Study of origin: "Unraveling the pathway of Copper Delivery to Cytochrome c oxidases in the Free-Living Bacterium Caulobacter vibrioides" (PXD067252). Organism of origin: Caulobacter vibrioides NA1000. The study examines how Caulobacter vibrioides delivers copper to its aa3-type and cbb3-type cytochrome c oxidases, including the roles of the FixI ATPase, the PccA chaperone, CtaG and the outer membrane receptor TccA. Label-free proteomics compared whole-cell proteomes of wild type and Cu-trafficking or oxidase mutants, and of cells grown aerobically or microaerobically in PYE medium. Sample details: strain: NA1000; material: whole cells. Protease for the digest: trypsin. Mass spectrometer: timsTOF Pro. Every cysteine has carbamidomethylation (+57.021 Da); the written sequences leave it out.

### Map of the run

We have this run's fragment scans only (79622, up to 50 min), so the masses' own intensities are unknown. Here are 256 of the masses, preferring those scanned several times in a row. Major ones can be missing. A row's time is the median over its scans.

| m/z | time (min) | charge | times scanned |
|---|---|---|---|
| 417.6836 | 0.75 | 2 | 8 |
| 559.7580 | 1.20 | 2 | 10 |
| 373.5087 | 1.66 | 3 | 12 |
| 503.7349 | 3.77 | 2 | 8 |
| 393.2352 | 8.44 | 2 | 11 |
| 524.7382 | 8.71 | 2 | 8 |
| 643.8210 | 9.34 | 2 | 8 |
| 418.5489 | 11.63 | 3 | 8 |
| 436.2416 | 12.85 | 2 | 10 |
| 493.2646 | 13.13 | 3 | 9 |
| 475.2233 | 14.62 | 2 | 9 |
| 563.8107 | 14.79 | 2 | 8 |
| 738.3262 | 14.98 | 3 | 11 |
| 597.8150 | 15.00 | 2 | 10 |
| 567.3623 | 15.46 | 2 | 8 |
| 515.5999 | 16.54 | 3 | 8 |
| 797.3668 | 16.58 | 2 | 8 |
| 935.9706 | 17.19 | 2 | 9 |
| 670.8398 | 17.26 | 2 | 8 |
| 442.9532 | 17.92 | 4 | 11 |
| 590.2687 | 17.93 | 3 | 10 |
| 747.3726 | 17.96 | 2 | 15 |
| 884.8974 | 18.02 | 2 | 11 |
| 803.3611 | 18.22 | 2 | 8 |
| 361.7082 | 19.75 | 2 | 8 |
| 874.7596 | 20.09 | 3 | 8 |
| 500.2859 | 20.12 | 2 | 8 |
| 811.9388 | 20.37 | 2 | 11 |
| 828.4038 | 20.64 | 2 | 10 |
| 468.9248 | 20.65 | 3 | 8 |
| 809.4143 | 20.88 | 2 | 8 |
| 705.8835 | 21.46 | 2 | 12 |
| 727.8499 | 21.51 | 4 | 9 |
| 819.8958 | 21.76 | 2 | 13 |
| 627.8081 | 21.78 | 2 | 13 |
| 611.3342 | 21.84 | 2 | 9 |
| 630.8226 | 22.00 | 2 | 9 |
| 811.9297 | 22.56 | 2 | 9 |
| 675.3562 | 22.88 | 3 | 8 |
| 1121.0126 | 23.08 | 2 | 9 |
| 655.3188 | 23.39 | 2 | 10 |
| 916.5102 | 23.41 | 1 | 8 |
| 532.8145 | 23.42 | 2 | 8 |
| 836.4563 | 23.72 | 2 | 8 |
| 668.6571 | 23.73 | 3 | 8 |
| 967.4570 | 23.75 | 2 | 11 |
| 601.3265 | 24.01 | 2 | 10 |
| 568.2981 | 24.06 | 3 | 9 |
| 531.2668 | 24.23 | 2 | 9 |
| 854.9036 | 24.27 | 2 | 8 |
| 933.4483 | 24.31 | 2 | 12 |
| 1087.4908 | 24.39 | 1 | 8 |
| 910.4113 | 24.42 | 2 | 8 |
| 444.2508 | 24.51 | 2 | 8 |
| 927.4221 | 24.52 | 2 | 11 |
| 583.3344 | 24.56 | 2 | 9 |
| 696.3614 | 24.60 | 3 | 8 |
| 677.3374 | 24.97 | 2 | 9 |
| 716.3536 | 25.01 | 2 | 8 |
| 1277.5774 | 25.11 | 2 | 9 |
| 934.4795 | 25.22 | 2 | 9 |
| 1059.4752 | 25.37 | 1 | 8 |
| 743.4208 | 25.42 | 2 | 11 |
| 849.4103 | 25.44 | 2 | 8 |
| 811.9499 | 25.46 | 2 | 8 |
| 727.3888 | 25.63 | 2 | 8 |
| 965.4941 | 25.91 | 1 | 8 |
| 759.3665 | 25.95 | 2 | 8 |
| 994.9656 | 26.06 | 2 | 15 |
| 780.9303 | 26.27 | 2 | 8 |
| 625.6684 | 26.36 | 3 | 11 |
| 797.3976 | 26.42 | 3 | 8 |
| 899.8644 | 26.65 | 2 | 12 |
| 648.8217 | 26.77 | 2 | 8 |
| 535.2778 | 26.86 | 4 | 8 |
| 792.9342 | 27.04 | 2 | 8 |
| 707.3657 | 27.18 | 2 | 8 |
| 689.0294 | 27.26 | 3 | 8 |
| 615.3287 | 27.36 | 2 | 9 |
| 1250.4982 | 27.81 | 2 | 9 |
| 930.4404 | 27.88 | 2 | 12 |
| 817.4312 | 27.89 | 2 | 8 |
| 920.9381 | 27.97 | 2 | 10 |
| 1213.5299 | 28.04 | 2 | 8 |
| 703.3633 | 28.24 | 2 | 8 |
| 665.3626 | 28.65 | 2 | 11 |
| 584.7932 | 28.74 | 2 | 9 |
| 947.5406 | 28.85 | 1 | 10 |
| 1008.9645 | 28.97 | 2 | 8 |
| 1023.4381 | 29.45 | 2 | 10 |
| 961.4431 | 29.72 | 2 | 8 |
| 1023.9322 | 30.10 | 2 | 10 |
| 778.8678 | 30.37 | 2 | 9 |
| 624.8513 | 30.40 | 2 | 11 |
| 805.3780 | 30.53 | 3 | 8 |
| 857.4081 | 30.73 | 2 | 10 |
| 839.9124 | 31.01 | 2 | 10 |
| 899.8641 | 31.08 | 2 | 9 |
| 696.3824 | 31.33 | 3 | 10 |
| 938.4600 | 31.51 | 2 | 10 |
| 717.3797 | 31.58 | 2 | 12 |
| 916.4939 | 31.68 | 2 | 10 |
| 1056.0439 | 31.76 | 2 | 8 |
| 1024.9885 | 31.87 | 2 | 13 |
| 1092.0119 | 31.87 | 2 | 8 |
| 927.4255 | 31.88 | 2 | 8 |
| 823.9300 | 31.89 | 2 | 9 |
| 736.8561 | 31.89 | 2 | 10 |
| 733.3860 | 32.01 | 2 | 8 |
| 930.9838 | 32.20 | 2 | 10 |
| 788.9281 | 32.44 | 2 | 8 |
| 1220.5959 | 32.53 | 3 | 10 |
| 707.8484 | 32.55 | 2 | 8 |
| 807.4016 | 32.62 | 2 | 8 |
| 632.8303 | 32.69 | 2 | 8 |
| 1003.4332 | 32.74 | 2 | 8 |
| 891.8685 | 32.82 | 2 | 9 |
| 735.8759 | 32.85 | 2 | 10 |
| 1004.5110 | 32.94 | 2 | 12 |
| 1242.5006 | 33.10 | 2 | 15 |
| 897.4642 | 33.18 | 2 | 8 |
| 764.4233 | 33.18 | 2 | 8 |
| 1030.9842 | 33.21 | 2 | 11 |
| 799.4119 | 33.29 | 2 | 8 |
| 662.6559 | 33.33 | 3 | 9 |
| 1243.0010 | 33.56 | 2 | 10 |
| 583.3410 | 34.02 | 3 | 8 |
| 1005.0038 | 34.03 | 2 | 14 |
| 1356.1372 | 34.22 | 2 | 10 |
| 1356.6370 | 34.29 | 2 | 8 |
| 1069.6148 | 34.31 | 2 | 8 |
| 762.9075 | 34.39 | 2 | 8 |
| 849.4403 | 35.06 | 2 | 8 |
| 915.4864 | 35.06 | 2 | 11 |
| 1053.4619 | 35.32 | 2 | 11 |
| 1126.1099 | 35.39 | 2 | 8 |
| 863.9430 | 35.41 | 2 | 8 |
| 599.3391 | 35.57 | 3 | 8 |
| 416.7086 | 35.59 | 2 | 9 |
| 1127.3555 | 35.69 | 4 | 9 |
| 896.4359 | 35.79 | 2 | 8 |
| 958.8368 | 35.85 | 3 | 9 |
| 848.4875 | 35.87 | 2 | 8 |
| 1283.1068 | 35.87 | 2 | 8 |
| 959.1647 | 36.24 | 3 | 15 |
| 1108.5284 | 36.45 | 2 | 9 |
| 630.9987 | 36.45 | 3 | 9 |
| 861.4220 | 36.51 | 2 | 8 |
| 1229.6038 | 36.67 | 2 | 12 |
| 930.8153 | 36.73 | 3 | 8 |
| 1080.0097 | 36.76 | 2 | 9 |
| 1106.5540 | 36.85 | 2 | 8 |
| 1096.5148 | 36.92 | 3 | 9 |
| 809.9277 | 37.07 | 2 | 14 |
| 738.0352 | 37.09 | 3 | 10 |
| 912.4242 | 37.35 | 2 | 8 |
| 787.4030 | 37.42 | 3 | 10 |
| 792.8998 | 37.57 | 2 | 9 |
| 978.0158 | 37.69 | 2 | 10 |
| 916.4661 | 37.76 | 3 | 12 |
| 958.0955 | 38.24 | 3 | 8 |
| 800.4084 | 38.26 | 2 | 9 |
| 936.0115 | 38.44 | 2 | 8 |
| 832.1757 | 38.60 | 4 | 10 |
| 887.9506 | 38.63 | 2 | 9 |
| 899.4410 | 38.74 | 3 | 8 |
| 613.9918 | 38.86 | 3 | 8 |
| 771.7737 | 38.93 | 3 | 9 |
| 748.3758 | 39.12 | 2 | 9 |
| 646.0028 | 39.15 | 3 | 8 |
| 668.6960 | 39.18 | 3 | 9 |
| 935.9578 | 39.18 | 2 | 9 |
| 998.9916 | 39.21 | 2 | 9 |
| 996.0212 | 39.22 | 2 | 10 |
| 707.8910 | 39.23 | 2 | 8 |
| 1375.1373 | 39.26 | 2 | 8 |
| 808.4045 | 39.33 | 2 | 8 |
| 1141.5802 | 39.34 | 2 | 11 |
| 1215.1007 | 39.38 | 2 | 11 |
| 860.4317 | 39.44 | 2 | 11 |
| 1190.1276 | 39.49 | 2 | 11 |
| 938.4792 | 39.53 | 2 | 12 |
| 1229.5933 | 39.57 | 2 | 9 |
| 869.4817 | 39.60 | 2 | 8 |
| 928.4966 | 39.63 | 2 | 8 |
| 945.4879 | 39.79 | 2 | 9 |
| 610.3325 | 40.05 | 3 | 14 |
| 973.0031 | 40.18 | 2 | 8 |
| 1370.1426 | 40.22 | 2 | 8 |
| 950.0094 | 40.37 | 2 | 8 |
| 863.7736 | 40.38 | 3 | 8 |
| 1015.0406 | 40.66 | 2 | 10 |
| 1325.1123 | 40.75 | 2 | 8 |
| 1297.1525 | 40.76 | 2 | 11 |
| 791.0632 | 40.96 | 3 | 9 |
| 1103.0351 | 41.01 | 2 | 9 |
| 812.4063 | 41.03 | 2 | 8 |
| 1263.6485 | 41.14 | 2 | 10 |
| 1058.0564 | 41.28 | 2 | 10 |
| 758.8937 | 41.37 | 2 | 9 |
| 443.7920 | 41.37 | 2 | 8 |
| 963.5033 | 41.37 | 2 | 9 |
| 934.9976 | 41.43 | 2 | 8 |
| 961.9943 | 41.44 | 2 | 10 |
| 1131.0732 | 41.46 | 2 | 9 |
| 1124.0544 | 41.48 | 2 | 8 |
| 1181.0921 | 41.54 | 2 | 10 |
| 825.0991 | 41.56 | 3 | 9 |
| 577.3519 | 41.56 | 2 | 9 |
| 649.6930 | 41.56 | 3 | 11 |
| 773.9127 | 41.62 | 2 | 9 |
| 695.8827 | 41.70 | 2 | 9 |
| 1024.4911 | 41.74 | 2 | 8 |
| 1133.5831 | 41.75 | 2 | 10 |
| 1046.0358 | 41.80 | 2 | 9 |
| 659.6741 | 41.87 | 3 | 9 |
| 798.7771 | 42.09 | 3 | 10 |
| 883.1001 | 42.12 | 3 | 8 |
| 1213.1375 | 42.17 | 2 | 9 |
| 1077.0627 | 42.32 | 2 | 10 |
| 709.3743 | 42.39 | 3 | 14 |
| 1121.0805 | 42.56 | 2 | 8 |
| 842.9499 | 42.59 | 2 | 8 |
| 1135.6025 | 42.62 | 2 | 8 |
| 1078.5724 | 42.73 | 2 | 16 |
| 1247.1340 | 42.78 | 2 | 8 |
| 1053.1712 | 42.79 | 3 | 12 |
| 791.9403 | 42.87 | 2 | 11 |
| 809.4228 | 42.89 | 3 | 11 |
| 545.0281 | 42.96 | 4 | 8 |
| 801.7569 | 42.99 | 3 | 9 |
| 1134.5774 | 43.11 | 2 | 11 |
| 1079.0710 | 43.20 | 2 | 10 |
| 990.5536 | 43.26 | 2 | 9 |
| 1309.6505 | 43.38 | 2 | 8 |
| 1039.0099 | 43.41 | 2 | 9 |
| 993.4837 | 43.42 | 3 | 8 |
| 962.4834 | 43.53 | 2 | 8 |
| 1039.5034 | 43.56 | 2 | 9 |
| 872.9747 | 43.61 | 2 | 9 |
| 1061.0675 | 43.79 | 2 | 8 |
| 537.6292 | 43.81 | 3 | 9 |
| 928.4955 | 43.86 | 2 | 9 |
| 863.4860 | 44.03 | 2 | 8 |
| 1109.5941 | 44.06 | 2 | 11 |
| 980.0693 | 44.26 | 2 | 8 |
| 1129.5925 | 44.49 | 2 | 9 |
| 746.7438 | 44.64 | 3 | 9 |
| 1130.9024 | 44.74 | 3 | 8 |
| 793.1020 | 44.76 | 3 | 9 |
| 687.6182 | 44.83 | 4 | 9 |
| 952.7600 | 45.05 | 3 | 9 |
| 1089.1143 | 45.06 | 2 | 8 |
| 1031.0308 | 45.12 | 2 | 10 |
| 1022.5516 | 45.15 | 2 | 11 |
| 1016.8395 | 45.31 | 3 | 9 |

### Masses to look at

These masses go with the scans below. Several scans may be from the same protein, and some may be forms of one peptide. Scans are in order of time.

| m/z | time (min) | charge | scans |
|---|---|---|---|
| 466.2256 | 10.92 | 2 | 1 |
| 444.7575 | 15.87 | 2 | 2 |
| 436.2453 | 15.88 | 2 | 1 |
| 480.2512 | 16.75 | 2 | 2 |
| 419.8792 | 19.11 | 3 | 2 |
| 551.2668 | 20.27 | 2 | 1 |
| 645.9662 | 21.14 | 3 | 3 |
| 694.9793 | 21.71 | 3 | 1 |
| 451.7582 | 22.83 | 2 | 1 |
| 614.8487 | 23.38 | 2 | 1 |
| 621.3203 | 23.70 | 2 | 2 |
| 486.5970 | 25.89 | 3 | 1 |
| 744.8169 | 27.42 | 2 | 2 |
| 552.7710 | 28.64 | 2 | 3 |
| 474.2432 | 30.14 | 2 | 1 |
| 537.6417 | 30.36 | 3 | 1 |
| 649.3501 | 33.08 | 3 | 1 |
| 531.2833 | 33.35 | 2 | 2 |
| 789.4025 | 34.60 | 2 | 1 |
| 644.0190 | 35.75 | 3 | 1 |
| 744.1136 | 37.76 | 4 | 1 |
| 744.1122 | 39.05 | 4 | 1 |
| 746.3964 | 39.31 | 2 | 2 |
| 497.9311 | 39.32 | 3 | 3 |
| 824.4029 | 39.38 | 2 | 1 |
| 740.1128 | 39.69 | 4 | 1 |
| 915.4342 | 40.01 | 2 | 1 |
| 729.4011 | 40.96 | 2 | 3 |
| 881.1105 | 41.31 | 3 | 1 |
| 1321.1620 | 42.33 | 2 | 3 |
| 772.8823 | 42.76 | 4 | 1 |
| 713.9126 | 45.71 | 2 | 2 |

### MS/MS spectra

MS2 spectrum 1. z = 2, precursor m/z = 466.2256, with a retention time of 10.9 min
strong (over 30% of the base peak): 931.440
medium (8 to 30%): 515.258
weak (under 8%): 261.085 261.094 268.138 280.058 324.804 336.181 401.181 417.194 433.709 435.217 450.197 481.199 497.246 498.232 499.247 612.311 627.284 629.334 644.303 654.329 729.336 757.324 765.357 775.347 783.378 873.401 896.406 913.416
Sequence: MERPNER (prob. 98%)
Protein: LysR-family transcriptional regulator (CCNA_01174, A0A0H3C7A7)
What each peak is: 261.094 (b(2)), 336.181 (y(5)++), 401.181 (y(3)-NH3), 417.194 (b(3)), 497.246 (y(4)-H2O), 498.232 (y(4)-NH3), 515.258 (y(4)), 654.329 (y(5)-NH3), 729.336 (a(6)), 757.324 (b(6)), 783.378 (y(6)-NH3), 931.440 (precursor)

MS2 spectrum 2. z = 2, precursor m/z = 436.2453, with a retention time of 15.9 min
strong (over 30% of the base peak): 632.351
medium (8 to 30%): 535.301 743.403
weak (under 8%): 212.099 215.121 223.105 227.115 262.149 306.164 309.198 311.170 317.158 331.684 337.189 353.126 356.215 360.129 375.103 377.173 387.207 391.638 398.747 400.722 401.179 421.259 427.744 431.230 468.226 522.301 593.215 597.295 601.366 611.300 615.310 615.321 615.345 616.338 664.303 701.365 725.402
Sequence: [Gln->pyro-Glu]-QKPNVFR (prob. 75%); alternatively another sequence or form (prob. 25%)
Protein: Tryptophan synthase beta chain (trpB, P12290), if the peptide is right
What each peak is: 223.105 (b(2)-NH3), 311.170 (int. PNV), 337.189 (b(3)), 421.259 (y(3)), 535.301 (y(4)), 615.321 (y(5)-NH3), 632.351 (y(5))

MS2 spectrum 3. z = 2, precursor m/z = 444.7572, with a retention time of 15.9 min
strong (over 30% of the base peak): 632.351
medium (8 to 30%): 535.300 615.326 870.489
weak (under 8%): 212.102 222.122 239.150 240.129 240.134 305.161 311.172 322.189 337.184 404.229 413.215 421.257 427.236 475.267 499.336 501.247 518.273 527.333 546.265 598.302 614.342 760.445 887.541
Sequence: QKPNVFR (prob. 99%)
Protein: Tryptophan synthase beta chain (trpB, P12290)
What each peak is: 212.102 (int. PN), 239.150 (b(2)-H2O), 240.134 (b(2)-NH3), 305.161 (y(2)-NH3), 311.172 (int. PNV), 322.189 (y(2)), 337.184 (b(3)-NH3), 404.229 (y(3)-NH3), 421.257 (y(3)), 518.273 (y(4)-NH3), 535.300 (y(4)), 615.326 (y(5)-NH3), 632.351 (y(5)), 760.445 (y(6))

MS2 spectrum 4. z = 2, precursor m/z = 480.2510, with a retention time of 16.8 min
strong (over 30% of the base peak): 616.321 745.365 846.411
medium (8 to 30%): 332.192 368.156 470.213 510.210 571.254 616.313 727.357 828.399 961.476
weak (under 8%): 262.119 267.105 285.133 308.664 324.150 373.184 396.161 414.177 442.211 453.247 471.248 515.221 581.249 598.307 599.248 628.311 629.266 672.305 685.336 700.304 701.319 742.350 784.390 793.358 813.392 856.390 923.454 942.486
Sequence: LTEHFGGAK (prob. 99%)
Protein: Tryptophan synthase beta chain (trpB, P12290)
What each peak is: 262.119 (int. FGG), 285.133 (int. HF), 308.664 (y(6)++), 332.192 (y(4)), 368.156 (int. TEH), 373.184 (y(7)++), 414.177 (int. EHF), 471.248 (precursor-H2O++), 616.321 (y(6)), 628.311 (b(5)), 685.336 (b(6)), 727.357 (y(7)-H2O), 742.350 (b(7)), 745.365 (y(7)), 813.392 (b(8)), 828.399 (y(8)-H2O), 846.411 (y(8))

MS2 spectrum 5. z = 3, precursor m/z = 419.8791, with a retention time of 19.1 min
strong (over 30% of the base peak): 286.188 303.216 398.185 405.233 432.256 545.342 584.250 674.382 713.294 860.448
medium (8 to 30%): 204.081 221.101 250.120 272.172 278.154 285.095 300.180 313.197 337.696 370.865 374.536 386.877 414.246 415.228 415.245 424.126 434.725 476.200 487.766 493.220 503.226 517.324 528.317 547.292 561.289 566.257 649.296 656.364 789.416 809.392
Sequence: M[Oxidation]HLADELEKR (prob. 99%)
Protein: Glutathione reductase (CCNA_02387, A0A0H3C9N8)
What each peak is: 286.188 (y(2)-NH3), 303.216 (y(2)), 337.696 (y(5)++), 398.185 (b(3)), 414.246 (y(3)-H2O), 415.228 (y(3)-NH3), 432.256 (y(3)), 528.317 (y(4)-NH3), 545.342 (y(4)), 547.292 (y(9)-NH3++), 584.250 (b(5)), 649.296 (b(6)-CH4SO), 656.364 (y(5)-H2O), 674.382 (y(5)), 713.294 (b(6)), 789.416 (y(6)), 860.448 (y(7))

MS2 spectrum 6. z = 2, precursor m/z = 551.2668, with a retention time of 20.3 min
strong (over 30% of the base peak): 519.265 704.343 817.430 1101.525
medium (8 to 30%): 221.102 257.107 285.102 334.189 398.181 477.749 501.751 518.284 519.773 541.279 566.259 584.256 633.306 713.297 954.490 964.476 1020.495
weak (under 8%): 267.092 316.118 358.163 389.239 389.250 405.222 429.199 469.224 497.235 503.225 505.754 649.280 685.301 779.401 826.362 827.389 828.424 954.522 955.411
Relative to scan 5, the neutral mass is about 156.10 Da lighter. Recurring here: that scan's b(3), b(5) and b(6). Moved by the same mass: scan 5's y(4) to 389.239 (y(3) here), y(5) to 518.284 (y(4) here), y(6) to 633.306 (y(5) here), y(7) to 704.343 (y(6) here).
Sequence: M[Oxidation]HLADELEK (prob. 99%)
Protein: Glutathione reductase (CCNA_02387, A0A0H3C9N8)
What each peak is: 221.102 (b(2)-CH4SO), 257.107 (a(2)), 267.092 (b(2)-H2O), 285.102 (b(2)), 334.189 (b(3)-CH4SO), 358.163 (int. DEL), 389.239 (y(3)), 398.181 (b(3)), 405.222 (b(4)-CH4SO), 429.199 (int. LADE), 469.224 (b(4)), 477.749 (y(8)++), 518.284 (y(4)), 519.265 (precursor-CH4SO++), 584.256 (b(5)), 633.306 (y(5)), 685.301 (a(6)), 704.343 (y(6)), 713.297 (b(6)), 817.430 (y(7)), 826.362 (b(7)), 954.490 (y(8)), 955.411 (b(8)), 1101.525 (precursor)

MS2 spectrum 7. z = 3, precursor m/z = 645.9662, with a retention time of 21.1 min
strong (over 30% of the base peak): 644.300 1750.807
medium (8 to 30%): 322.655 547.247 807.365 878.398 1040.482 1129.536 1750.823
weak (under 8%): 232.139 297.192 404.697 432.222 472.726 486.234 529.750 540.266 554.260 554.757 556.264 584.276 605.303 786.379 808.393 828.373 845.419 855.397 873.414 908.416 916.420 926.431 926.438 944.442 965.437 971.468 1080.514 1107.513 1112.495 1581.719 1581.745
Sequence: NAPAKPNDYSAYPDAEGR (prob. 99%)
Protein: Tryptophan synthase beta chain (trpB, P12290)
What each peak is: 232.139 (y(2)), 297.192 (int. PAK), 322.655 (y(6)++), 404.697 (b(8)++), 432.222 (y(4)), 486.234 (b(9)++), 529.750 (b(10)++), 547.247 (y(5)), 556.264 (b(11)-H2O++), 584.276 (y(16)+++), 644.300 (y(6)), 807.365 (y(7)), 808.393 (b(8)), 878.398 (y(8)), 965.437 (y(9)), 971.468 (b(9)), 1040.482 (b(10)-H2O), 1112.495 (b(11)-NH3), 1129.536 (b(11)), 1750.807 (y(16))

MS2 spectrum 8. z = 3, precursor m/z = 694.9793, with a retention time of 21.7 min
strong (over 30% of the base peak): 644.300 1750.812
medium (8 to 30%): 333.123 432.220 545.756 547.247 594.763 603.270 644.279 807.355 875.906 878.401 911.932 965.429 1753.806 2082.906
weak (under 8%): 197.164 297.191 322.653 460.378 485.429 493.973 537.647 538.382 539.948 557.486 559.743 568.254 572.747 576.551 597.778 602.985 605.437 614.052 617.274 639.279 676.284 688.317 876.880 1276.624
Compared with scan 7, this peptide measures about 147.04 Da heavier. Shared peaks include scan 7's y(4), y(5), y(6), y(6)++, y(8), y(9) and y(16). Shifted by that mass, divided by the ion's charge: that scan's b(10)++ to 603.270 (b(11)++ here).
Sequence: M[Oxidation]NAPAKPNDYSAYPDAEGR (prob. 90%)
Protein: Tryptophan synthase beta chain (trpB, P12290)
What each peak is: 297.191 (int. PAK), 322.653 (y(6)++), 333.123 (b(3)), 432.220 (y(4)), 547.247 (y(5)), 603.270 (b(11)++), 644.300 (y(6)), 875.906 (y(16)++), 878.401 (y(8)), 965.429 (y(9)), 1750.812 (y(16)), 2082.906 (precursor)

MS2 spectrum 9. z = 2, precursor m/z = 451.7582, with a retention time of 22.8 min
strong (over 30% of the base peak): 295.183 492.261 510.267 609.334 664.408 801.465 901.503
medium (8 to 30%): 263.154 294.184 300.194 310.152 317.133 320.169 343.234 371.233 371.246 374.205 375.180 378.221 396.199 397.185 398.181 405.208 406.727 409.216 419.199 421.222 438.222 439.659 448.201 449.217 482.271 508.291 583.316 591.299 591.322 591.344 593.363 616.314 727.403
Sequence: THASLVFK (prob. 99%)
Protein: YceI-like domain protein (CCNA_02692, A0A0H3CB88)
What each peak is: 294.184 (y(2)), 300.194 (int. SLV), 310.152 (b(3)), 371.233 (int. ASLV), 397.185 (b(4)), 482.271 (a(5)), 492.261 (b(5)-H2O), 510.267 (b(5)), 591.322 (b(6)-H2O), 593.363 (y(5)), 609.334 (b(6)), 664.408 (y(6)), 801.465 (y(7))

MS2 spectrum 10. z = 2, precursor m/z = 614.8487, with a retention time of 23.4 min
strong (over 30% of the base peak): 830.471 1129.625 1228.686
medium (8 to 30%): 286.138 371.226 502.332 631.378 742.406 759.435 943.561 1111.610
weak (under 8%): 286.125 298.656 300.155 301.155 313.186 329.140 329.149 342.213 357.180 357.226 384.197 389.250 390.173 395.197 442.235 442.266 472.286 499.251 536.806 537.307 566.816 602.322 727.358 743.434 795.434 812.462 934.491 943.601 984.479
Sequence: VGEIAQELGKGK (prob. 99%)
Protein: Tryptophan synthase beta chain (trpB, P12290)
What each peak is: 286.138 (b(3)), 300.155 (int. GEI), 313.186 (int. IAQ), 389.250 (y(4)), 472.286 (y(9)++), 502.332 (y(5)), 536.806 (y(10)++), 631.378 (y(6)), 727.358 (b(7)), 742.406 (y(7)-NH3), 759.435 (y(7)), 812.462 (y(8)-H2O), 830.471 (y(8)), 943.561 (y(9)), 1111.610 (y(11)-H2O), 1129.625 (y(11)), 1228.686 (precursor)

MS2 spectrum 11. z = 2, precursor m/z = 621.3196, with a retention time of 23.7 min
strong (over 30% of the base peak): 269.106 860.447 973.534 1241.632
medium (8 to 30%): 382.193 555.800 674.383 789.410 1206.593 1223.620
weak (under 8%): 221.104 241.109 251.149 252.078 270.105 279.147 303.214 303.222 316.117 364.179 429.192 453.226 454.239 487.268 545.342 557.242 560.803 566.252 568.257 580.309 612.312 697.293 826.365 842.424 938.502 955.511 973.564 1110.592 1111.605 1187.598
Relative to scan 5, this peptide measures about 15.99 Da lighter. Recurring here: that scan's y(2), y(4), y(5), y(6) and y(7). Moved by the same mass: scan 5's b(3) to 382.193, b(5) to 568.257, b(6) to 697.293.
Sequence: MHLADELEKR (prob. 99%)
Protein: Glutathione reductase (CCNA_02387, A0A0H3C9N8)
What each peak is: 241.109 (a(2)), 251.149 (int. HL), 269.106 (b(2)), 303.214 (y(2)), 364.179 (b(3)-H2O), 382.193 (b(3)), 453.226 (b(4)), 487.268 (y(8)++), 545.342 (y(4)), 555.800 (y(9)++), 568.257 (b(5)), 612.312 (precursor-H2O++), 674.383 (y(5)), 697.293 (b(6)), 789.410 (y(6)), 842.424 (y(7)-H2O), 860.447 (y(7)), 955.511 (y(8)-H2O), 973.534 (y(8)), 1110.592 (y(9)), 1111.605 (y(9) isotope), 1241.632 (precursor)

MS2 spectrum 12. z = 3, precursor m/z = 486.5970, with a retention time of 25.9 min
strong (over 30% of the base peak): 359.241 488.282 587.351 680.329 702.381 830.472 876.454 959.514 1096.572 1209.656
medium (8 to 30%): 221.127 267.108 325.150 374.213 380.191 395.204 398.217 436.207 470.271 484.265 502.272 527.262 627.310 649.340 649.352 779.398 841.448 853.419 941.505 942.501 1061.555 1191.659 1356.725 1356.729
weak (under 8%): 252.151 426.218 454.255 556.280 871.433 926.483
Sequence: TFLHEKDVEIAR (prob. 99%)
Protein: Glutathione reductase (CCNA_02387, A0A0H3C9N8)
What each peak is: 221.127 (a(2)), 267.108 (int. HE), 359.241 (y(3)), 380.191 (int. LHE), 395.204 (int. HEK), 398.217 (int. FLH), 470.271 (y(4)-H2O), 488.282 (y(4)), 527.262 (int. FLHE), 587.351 (y(5)), 702.381 (y(6)), 830.472 (y(7)), 853.419 (b(7)-H2O), 871.433 (b(7)), 941.505 (y(8)-H2O), 942.501 (y(8)-H2O isotope), 959.514 (y(8)), 1096.572 (y(9)), 1191.659 (y(10)-H2O), 1209.656 (y(10)), 1356.729 (y(11))

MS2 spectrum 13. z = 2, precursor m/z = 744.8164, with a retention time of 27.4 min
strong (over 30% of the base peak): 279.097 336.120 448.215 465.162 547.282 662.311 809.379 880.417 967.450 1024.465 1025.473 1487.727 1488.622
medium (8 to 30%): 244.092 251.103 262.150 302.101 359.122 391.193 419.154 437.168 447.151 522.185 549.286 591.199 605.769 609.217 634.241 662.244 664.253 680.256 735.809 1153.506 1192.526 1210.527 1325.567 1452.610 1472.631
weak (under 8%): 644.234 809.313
Sequence: YDGEGSAFDVGESR (prob. 99%)
Protein: Stalk cross-band protein StpB (stpB, A0A0H3CAY8)
What each peak is: 244.092 (int. GEG), 251.103 (a(2)), 262.150 (y(2)), 279.097 (b(2)), 302.101 (int. DGE), 336.120 (b(3)), 359.122 (int. DGEG), 391.193 (y(3)), 437.168 (a(4)), 447.151 (b(4)-H2O), 448.215 (y(4)), 465.162 (b(4)), 522.185 (b(5)), 547.282 (y(5)), 591.199 (b(6)-H2O), 605.769 (y(12)++), 609.217 (b(6)), 662.244 (b(7)-H2O), 662.311 (y(6)), 680.256 (b(7)), 735.809 (precursor-H2O++), 809.313 (b(8)-H2O), 809.379 (y(7)), 880.417 (y(8)), 967.450 (y(9)), 1024.465 (y(10)), 1025.473 (y(10) isotope), 1153.506 (y(11)), 1192.526 (y(12)-H2O), 1210.527 (y(12)), 1325.567 (y(13)), 1488.622 (precursor)

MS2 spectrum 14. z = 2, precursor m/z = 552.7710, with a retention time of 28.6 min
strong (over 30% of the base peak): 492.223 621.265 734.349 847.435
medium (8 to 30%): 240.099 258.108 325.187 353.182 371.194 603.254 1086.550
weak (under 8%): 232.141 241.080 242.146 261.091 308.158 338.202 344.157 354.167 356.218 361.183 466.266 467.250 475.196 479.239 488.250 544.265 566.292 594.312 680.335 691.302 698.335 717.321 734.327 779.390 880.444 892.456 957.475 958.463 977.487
Sequence: EQILEMEGR (prob. 99%)
Protein: Tryptophan synthase beta chain (trpB, P12290)
What each peak is: 232.141 (y(2)), 240.099 (b(2)-H2O), 241.080 (b(2)-NH3), 258.108 (b(2)), 261.091 (int. EM), 344.157 (y(3)-NH3), 353.182 (b(3)-H2O), 354.167 (b(3)-NH3), 356.218 (int. ILE), 361.183 (y(3)), 371.194 (b(3)), 466.266 (b(4)-H2O), 467.250 (b(4)-NH3), 475.196 (y(4)-NH3), 479.239 (y(8)-H2O++), 488.250 (y(8)++), 492.223 (y(4)), 603.254 (y(5)-H2O), 621.265 (y(5)), 717.321 (y(6)-NH3), 734.349 (y(6)), 847.435 (y(7)), 957.475 (y(8)-H2O), 958.463 (y(8)-NH3)

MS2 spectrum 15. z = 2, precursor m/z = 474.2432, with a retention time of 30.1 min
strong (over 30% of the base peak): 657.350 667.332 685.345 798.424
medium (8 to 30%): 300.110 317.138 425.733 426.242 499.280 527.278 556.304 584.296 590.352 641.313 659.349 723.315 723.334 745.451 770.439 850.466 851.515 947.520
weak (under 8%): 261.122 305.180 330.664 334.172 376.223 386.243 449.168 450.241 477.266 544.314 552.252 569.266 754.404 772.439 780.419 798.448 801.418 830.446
Sequence: YVPAEVGGVG (prob. 60%); alternatively another sequence or form (prob. 40%)
Protein: a variant or close relative of Glutathione reductase (CCNA_02387, A0A0H3C9N8), if the peptide is right
What each peak is: 659.349 (b(6)), 667.332 (y(8)-H2O), 685.345 (y(8))

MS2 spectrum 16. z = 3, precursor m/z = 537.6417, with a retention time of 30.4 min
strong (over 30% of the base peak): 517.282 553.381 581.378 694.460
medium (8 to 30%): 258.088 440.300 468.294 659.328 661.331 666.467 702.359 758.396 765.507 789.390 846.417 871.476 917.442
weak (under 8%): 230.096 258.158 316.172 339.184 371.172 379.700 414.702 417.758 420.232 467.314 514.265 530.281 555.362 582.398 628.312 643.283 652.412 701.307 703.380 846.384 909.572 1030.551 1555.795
Sequence: TRPILIAGSGQPCIK (prob. 99%)
Protein: Stalk cross-band protein StpB (stpB, A0A0H3CAY8)
What each peak is: 258.158 (b(2)), 414.702 (y(8)-H2O++), 420.232 (y(3)), 440.300 (a(4)), 468.294 (b(4)), 517.282 (y(4)), 553.381 (a(5)), 581.378 (b(5)), 628.312 (y(5)-NH3), 666.467 (a(6)), 694.460 (b(6)), 702.359 (y(6)), 765.507 (b(7)), 789.390 (y(7)), 846.417 (y(8)), 917.442 (y(9)), 1030.551 (y(10))

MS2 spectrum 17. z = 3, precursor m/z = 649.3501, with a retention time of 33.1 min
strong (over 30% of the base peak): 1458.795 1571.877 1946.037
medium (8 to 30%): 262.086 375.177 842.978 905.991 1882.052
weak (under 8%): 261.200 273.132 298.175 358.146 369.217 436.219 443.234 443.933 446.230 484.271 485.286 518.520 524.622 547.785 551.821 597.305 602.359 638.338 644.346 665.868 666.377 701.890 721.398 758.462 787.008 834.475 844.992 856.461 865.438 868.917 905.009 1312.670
Sequence: M[Oxidation]NLLGAEVRPVSSGTGTLK (prob. 90%)
Protein: Tryptophan synthase beta chain (trpB, P12290)
What each peak is: 262.086 (b(2)), 358.146 (b(3)-NH3), 375.177 (b(3)), 551.821 (y(11)++), 665.868 (y(13)++), 721.398 (y(15)-NH3++), 834.475 (y(17)-NH3++), 842.978 (y(17)++), 1458.795 (y(15)), 1571.877 (y(16)), 1946.037 (precursor)

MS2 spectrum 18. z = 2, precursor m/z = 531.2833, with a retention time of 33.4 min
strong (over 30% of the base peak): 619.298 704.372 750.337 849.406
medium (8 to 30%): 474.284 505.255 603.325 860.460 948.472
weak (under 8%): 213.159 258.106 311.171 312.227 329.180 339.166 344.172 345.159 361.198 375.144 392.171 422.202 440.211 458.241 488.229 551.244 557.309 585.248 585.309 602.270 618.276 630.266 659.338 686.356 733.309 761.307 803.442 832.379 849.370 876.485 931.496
Sequence: IVVMNLCGR (prob. 99%)
Protein: Tryptophan synthase beta chain (trpB, P12290)
What each peak is: 213.159 (b(2)), 312.227 (b(3)), 345.159 (int. VMN), 375.144 (y(3)-NH3), 392.171 (y(3)), 458.241 (int. VMNL), 488.229 (y(4)-NH3), 505.255 (y(4)), 557.309 (b(5)), 602.270 (y(5)-NH3), 619.298 (y(5)), 733.309 (y(6)-NH3), 750.337 (y(6)), 832.379 (y(7)-NH3), 849.406 (y(7)), 948.472 (y(8))

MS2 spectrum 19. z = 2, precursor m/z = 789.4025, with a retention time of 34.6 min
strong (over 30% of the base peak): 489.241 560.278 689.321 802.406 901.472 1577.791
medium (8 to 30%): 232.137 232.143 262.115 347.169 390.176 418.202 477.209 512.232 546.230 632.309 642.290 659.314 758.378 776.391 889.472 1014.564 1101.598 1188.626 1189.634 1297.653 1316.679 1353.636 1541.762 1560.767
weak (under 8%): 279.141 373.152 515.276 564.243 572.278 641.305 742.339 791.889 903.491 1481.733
Sequence: FNQSSLVIEAAAN[Deamidated]GR (prob. 98%)
Protein: LysR-family transcriptional regulator (CCNA_01174, A0A0H3C7A7)
What each peak is: 232.143 (y(2)), 262.115 (b(2)), 347.169 (y(3)), 373.152 (b(3)-NH3), 390.176 (b(3)), 418.202 (y(4)), 477.209 (b(4)), 489.241 (y(5)), 546.230 (b(5)-H2O), 560.278 (y(6)), 564.243 (b(5)), 659.314 (b(6)-H2O), 689.321 (y(7)), 758.378 (b(7)-H2O), 776.391 (b(7)), 802.406 (y(8)), 889.472 (b(8)), 901.472 (y(9)), 1014.564 (y(10)), 1101.598 (y(11)), 1188.626 (y(12)), 1189.634 (y(12) isotope), 1316.679 (y(13)), 1577.791 (precursor)

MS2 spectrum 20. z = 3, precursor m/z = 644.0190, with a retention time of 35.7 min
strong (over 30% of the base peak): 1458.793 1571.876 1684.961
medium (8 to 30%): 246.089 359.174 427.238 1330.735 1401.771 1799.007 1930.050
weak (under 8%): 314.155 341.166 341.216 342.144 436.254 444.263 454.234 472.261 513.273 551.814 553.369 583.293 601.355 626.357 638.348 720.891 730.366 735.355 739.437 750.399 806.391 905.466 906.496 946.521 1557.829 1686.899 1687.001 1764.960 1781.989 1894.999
Relative to scan 17, this peptide measures about 15.99 Da lighter. Shared peaks include scan 17's y(11)++, y(15) and y(16). Moved by the same mass: that scan's b(2) to 246.089, b(3) to 359.174.
Sequence: MNLLGAEVRPVSSGTGTLK (prob. 99%)
Protein: Tryptophan synthase beta chain (trpB, P12290)
What each peak is: 246.089 (b(2)), 341.166 (b(3)-H2O), 341.216 (int. NLL), 359.174 (b(3)), 444.263 (a(4)), 472.261 (b(4)), 551.814 (y(11)++), 583.293 (b(6)-NH3), 601.355 (y(12)++), 638.348 (precursor-NH3+++), 720.891 (y(15)-H2O++), 750.399 (y(8)), 946.521 (y(10)), 1330.735 (y(13)), 1401.771 (y(14)), 1458.793 (y(15)), 1571.876 (y(16)), 1684.961 (y(17)), 1781.989 (y(18)-NH3), 1799.007 (y(18)), 1930.050 (precursor)

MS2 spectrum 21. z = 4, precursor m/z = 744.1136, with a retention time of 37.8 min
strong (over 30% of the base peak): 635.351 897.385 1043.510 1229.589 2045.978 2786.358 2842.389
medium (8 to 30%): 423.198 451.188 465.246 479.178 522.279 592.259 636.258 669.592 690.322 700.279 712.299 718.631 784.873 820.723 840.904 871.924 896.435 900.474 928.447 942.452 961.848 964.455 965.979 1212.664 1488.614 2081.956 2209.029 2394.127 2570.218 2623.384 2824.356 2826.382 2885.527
Sequence: MGVTKPQWDSTCAVHPTLAEELVTM[Oxidation]R (prob. 90%)
Protein: Glutathione reductase (CCNA_02387, A0A0H3C9N8)
What each peak is: 423.198 (y(3)), 522.279 (y(4)), 635.351 (y(5)), 871.924 (y(15)++), 965.979 (y(17)++), 1043.510 (b(9)), 2045.978 (y(18)), 2824.356 (y(25)-H2O), 2842.389 (y(25))

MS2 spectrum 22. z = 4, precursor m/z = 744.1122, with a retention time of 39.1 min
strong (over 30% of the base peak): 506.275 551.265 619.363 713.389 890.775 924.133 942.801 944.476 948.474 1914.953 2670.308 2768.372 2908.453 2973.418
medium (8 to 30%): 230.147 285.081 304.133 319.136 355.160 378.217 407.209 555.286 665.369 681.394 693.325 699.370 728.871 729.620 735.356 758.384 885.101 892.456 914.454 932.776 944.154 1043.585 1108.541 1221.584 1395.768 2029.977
Sequence: M[Oxidation]GVTKPQWDSTCAVHPTLAEELVTMR (prob. 90%)
Protein: Glutathione reductase (CCNA_02387, A0A0H3C9N8)
What each peak is: 304.133 (b(3)), 407.209 (y(3)), 506.275 (y(4)), 619.363 (y(5)), 758.384 (b(7)), 890.775 (y(23)+++), 914.454 (y(16)++), 942.801 (y(25)+++), 944.476 (b(8)), 948.474 (y(8)), 1108.541 (y(19)++), 1914.953 (y(17)), 2029.977 (y(18)), 2670.308 (y(23)), 2973.418 (precursor)

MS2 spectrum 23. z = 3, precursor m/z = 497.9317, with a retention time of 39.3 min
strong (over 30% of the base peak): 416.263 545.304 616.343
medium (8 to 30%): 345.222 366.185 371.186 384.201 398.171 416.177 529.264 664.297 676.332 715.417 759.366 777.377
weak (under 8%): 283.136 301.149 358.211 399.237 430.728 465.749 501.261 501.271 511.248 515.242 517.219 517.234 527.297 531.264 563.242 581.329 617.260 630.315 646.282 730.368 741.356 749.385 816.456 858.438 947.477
Sequence: GDKDIFTVAEALGR (prob. 99%)
Protein: Tryptophan synthase beta chain (trpB, P12290)
What each peak is: 283.136 (b(3)-H2O), 301.149 (b(3)), 345.222 (y(3)), 358.211 (y(7)++), 398.171 (b(4)-H2O), 399.237 (y(4)-NH3), 416.177 (b(4)), 416.263 (y(4)), 511.248 (b(5)-H2O), 527.297 (y(5)-H2O), 529.264 (b(5)), 545.304 (y(5)), 616.343 (y(6)), 676.332 (b(6)), 715.417 (y(7)), 749.385 (a(7)), 759.366 (b(7)-H2O), 777.377 (b(7)), 816.456 (y(8)), 858.438 (b(8)-H2O), 947.477 (b(9))

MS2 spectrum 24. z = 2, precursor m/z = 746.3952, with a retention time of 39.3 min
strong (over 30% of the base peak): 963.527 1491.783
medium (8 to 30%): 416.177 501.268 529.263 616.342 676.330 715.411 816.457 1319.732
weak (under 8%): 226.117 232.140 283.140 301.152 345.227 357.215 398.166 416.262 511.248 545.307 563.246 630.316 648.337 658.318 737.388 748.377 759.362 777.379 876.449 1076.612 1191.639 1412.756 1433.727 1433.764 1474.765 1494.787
Same neutral mass as scan 23, at another charge and at about the same time. The peaks in common include that scan's b(6), b(7), y(3), y(4), y(5), y(6), y(7) and y(8).
Sequence: GDKDIFTVAEALGR (prob. 99%)
Protein: Tryptophan synthase beta chain (trpB, P12290)
What each peak is: 232.140 (y(2)), 283.140 (b(3)-H2O), 301.152 (b(3)), 345.227 (y(3)), 357.215 (int. KDI), 398.166 (b(4)-H2O), 416.177 (b(4)), 416.262 (y(4)), 501.268 (a(5)), 511.248 (b(5)-H2O), 529.263 (b(5)), 545.307 (y(5)), 616.342 (y(6)), 648.337 (a(6)), 658.318 (b(6)-H2O), 676.330 (b(6)), 715.411 (y(7)), 737.388 (precursor-H2O++), 759.362 (b(7)-H2O), 777.379 (b(7)), 816.457 (y(8)), 876.449 (b(8)), 963.527 (y(9)), 1076.612 (y(10)), 1191.639 (y(11)), 1319.732 (y(12)), 1491.783 (precursor)

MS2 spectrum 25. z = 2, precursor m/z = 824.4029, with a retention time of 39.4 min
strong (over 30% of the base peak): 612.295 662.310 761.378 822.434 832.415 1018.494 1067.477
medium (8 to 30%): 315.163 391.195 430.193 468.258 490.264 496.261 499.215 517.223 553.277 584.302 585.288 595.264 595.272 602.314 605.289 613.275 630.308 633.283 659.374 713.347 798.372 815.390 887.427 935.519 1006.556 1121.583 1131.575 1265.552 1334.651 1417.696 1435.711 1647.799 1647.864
Sequence: TNVDSIWAVGDVTDR (prob. 99%)
Protein: Glutathione reductase (CCNA_02387, A0A0H3C9N8)
What each peak is: 315.163 (b(3)), 391.195 (y(3)), 430.193 (b(4)), 490.264 (y(4)), 499.215 (b(5)-H2O), 517.223 (b(5)), 602.314 (a(6)), 605.289 (y(5)), 612.295 (b(6)-H2O), 613.275 (b(6)-NH3), 630.308 (b(6)), 662.310 (y(6)), 761.378 (y(7)), 798.372 (b(7)-H2O), 815.390 (precursor-H2O++), 832.415 (y(8)), 887.427 (b(8)), 1018.494 (y(9)), 1131.575 (y(10)), 1647.799 (precursor)
Probably co-isolated: VLQDADAIYLEEIR (2+, m/z 824.43): 659.374 (y(5)), 713.347 (b(7)), 822.434 (y(6)), 935.519 (y(7)), 1006.556 (y(8)), 1121.583 (y(9)), 1435.711 (y(12))

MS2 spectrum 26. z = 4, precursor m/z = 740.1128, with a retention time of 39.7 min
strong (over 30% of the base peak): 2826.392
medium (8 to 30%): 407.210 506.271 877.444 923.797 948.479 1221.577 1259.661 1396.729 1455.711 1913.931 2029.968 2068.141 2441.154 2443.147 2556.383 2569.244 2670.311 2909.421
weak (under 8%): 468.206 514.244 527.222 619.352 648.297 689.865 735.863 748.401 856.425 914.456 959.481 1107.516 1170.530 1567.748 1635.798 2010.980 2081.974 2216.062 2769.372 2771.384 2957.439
Relative to scan 22, the neutral mass is about 16.00 Da lighter. Shared peaks include scan 22's y(3), y(4), y(5), y(8), y(16)++, y(18) and y(23).
Sequence: MGVTKPQWDSTCAVHPTLAEELVTMR (prob. 99%)
Protein: Glutathione reductase (CCNA_02387, A0A0H3C9N8)
What each peak is: 407.210 (y(3)), 468.206 (int. CAVH), 506.271 (y(4)), 527.222 (int. PQWD), 619.352 (y(5)), 689.865 (y(12)-H2O++), 735.863 (precursor-NH3++++), 748.401 (y(6)), 877.444 (y(7)), 914.456 (y(16)++), 923.797 (y(24)+++), 948.479 (y(8)), 1259.661 (y(11)), 1396.729 (y(12)), 2029.968 (y(18)), 2216.062 (y(19)), 2441.154 (y(21)), 2569.244 (y(22)), 2670.311 (y(23)), 2769.372 (y(24)), 2826.392 (y(25)), 2957.439 (precursor)

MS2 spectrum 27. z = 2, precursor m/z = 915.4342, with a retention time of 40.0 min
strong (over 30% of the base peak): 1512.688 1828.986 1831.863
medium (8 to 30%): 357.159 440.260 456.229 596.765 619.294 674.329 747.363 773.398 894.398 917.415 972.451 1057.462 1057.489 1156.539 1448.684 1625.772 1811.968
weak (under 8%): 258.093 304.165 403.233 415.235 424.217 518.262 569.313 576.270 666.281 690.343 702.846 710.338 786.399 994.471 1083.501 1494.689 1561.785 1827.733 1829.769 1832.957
Sequence: FGLPCVVYM[Oxidation]GATDVER (prob. 99%)
Protein: Tryptophan synthase beta chain (trpB, P12290)
What each peak is: 258.093 (int. PC), 304.165 (y(2)), 357.159 (int. PCV), 403.233 (y(3)), 415.235 (b(4)), 456.229 (int. PCVV), 518.262 (y(4)), 619.294 (int. PCVVY), 674.329 (b(6)), 690.343 (y(6)), 747.363 (y(7)), 773.398 (b(7)), 894.398 (y(8)), 1057.462 (y(9)), 1083.501 (b(9)), 1156.539 (y(10)), 1448.684 (y(13)-CH4SO), 1494.689 (y(13)-H2O), 1512.688 (y(13)), 1625.772 (y(14))

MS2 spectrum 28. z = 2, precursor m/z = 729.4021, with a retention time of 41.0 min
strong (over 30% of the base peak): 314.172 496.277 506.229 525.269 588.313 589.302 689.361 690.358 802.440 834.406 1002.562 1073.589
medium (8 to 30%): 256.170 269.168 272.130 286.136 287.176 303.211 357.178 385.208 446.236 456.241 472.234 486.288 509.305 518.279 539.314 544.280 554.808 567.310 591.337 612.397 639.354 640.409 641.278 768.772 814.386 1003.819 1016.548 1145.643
Sequence: LAEAASLLTAAVDGR (prob. 99%)
Protein: LysR-family transcriptional regulator (CCNA_01174, A0A0H3C7A7)
What each peak is: 314.172 (b(3)), 357.178 (int. AAVD), 385.208 (b(4)), 446.236 (y(4)), 456.241 (b(5)), 525.269 (b(6)-H2O), 588.313 (y(6)), 689.361 (y(7)), 802.440 (y(8)), 1002.562 (y(10)), 1073.589 (y(11))

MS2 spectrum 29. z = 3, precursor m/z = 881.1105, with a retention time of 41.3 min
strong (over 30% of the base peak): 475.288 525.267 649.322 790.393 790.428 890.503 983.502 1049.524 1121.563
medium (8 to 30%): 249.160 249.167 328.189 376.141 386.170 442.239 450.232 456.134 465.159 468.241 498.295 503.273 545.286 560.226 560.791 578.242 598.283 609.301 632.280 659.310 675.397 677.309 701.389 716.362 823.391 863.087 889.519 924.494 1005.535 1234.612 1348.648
Sequence: LYEGDVLTLTSTNGGACVDSLNITK (prob. 90%)
Protein: Stalk cross-band protein StpB (stpB, A0A0H3CAY8)
What each peak is: 249.160 (a(2)), 465.159 (int. YEGD), 475.288 (y(4)), 525.267 (y(9)++), 560.226 (b(5)-H2O), 560.791 (y(10)++), 578.242 (b(5)), 609.301 (y(12)-NH3++), 659.310 (b(6)-H2O), 675.397 (y(6)), 677.309 (b(6)), 790.393 (b(7)), 790.428 (y(7)), 1049.524 (y(9)), 1234.612 (y(12)), 1348.648 (y(13))

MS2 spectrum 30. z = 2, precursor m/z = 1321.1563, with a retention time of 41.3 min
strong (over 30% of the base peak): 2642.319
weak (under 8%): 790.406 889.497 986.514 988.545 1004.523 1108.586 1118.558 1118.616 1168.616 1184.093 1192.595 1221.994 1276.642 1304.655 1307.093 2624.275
Sequence: LYEGDVLTLTSTNGGACVDSLNITK (prob. 60%); alternatively another sequence or form (prob. 40%)
Protein: Stalk cross-band protein StpB (stpB, A0A0H3CAY8), if the peptide is right
What each peak is: 790.406 (b(7)), 889.497 (y(8)), 986.514 (b(9)-H2O), 1004.523 (b(9)), 1118.558 (y(22)++), 1192.595 (b(11))

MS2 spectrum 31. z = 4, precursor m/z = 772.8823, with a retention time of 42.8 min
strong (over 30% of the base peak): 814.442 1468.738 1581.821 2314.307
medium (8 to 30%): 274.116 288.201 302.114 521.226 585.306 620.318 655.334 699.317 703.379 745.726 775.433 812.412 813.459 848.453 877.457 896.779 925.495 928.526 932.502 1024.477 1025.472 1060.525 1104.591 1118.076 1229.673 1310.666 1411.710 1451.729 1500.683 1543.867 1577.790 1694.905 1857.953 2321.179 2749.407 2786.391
Sequence: DWVTNVHDTYYLIGTAAGPHPYPVM[Oxidation]VR (prob. 90%)
Protein: Tryptophan synthase beta chain (trpB, P12290)
What each peak is: 274.116 (a(2)), 302.114 (b(2)), 620.318 (y(11)++), 813.459 (y(7)-CH4SO), 877.457 (y(7)), 896.779 (y(24)+++), 1104.591 (y(10)-CH4SO), 1310.666 (y(12)), 1411.710 (y(13)), 1468.738 (y(14)), 1581.821 (y(15)), 1694.905 (y(16)), 1857.953 (y(17))

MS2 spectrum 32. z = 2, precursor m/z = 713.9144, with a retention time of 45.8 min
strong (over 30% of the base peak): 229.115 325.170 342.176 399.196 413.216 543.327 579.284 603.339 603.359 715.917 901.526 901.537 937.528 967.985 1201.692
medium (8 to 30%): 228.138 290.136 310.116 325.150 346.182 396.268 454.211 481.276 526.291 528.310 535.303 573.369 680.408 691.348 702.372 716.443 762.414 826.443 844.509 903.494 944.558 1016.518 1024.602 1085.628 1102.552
Sequence: INNALGQILLAMR (prob. 99%)
Protein: Tryptophan synthase beta chain (trpB, P12290)
What each peak is: 228.138 (b(2)), 325.150 (b(3)-NH3), 342.176 (b(3)), 413.216 (b(4)), 526.291 (b(5)), 543.327 (y(10)++), 603.359 (y(5)), 716.443 (y(6)), 844.509 (y(7)), 901.526 (y(8)), 937.528 (b(9))

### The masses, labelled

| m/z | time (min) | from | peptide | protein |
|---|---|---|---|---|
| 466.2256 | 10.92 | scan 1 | MERPNER | LysR-family transcriptional regulator (A0A0H3C7A7) |
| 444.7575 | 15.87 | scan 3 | QKPNVFR | trpB |
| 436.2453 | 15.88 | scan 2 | [Gln->pyro-Glu]-QKPNVFR (uncertain) | trpB, if the peptide is right |
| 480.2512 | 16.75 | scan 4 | LTEHFGGAK | trpB |
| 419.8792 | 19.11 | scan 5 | M[Oxidation]HLADELEKR | Glutathione reductase (A0A0H3C9N8) |
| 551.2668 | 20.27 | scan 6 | M[Oxidation]HLADELEK | Glutathione reductase (A0A0H3C9N8) |
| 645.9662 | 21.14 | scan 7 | NAPAKPNDYSAYPDAEGR | trpB |
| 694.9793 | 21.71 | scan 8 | M[Oxidation]NAPAKPNDYSAYPDAEGR | trpB |
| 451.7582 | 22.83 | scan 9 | THASLVFK | YceI-like domain protein (A0A0H3CB88) |
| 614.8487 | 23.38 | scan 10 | VGEIAQELGKGK | trpB |
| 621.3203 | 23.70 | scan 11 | MHLADELEKR | Glutathione reductase (A0A0H3C9N8) |
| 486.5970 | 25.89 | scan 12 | TFLHEKDVEIAR | Glutathione reductase (A0A0H3C9N8) |
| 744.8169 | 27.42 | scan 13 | YDGEGSAFDVGESR | stpB |
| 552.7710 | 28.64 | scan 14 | EQILEMEGR | trpB |
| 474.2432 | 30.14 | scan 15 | YVPAEVGGVG (uncertain) | a variant or close relative of Glutathione reductase (A0A0H3C9N8), if the peptide is right |
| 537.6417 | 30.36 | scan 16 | TRPILIAGSGQPCIK | stpB |
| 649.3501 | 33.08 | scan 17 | M[Oxidation]NLLGAEVRPVSSGTGTLK | trpB |
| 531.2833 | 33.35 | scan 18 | IVVMNLCGR | trpB |
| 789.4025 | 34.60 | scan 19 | FNQSSLVIEAAAN[Deamidated]GR | LysR-family transcriptional regulator (A0A0H3C7A7) |
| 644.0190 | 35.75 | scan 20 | MNLLGAEVRPVSSGTGTLK | trpB |
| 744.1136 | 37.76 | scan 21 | MGVTKPQWDSTCAVHPTLAEELVTM[Oxidation]R | Glutathione reductase (A0A0H3C9N8) |
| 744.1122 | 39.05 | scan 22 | M[Oxidation]GVTKPQWDSTCAVHPTLAEELVTMR | Glutathione reductase (A0A0H3C9N8) |
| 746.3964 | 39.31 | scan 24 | GDKDIFTVAEALGR | trpB |
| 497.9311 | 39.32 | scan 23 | GDKDIFTVAEALGR | trpB |
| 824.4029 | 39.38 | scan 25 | TNVDSIWAVGDVTDR | Glutathione reductase (A0A0H3C9N8) |
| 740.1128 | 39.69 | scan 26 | MGVTKPQWDSTCAVHPTLAEELVTMR | Glutathione reductase (A0A0H3C9N8) |
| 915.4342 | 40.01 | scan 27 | FGLPCVVYM[Oxidation]GATDVER | trpB |
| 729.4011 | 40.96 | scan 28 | LAEAASLLTAAVDGR | LysR-family transcriptional regulator (A0A0H3C7A7) |
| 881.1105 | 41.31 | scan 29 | LYEGDVLTLTSTNGGACVDSLNITK | stpB |
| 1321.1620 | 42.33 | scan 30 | LYEGDVLTLTSTNGGACVDSLNITK (uncertain) | stpB, if the peptide is right |
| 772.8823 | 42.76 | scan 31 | DWVTNVHDTYYLIGTAAGPHPYPVM[Oxidation]VR | trpB |
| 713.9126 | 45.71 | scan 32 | INNALGQILLAMR | trpB |

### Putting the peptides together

- Scans 1, 19 and 28: 3 peptides of LysR-family transcriptional regulator (CCNA_01174, A0A0H3C7A7). These scans cover residues 1-7, 85-99 and 230-244 of its 318 residues.
- Scans 3, 4, 7, 8, 10, 14, 17, 18, 20, 23, 24, 27, 31 and 32: 12 peptides of Tryptophan synthase beta chain (trpB, P12290). These scans cover residues 1-19, 76-84, 100-112, 138-179, 188-214, 226-234 and 370-404 of its 406 residues. Scan 2 may belong here too.
- Scans 5, 6, 11, 12, 21, 22, 25 and 26: 5 peptides of Glutathione reductase (CCNA_02387, A0A0H3C9N8). These scans cover residues 83-94, 219-228, 300-314 and 429-454 of its 466 residues. Scan 15 may belong here too.
- Scans 13, 16 and 29: 3 peptides of Stalk cross-band protein StpB (stpB, A0A0H3CAY8). These scans cover residues 109-133, 147-161 and 203-216 of its 474 residues. Scan 30 may belong here too.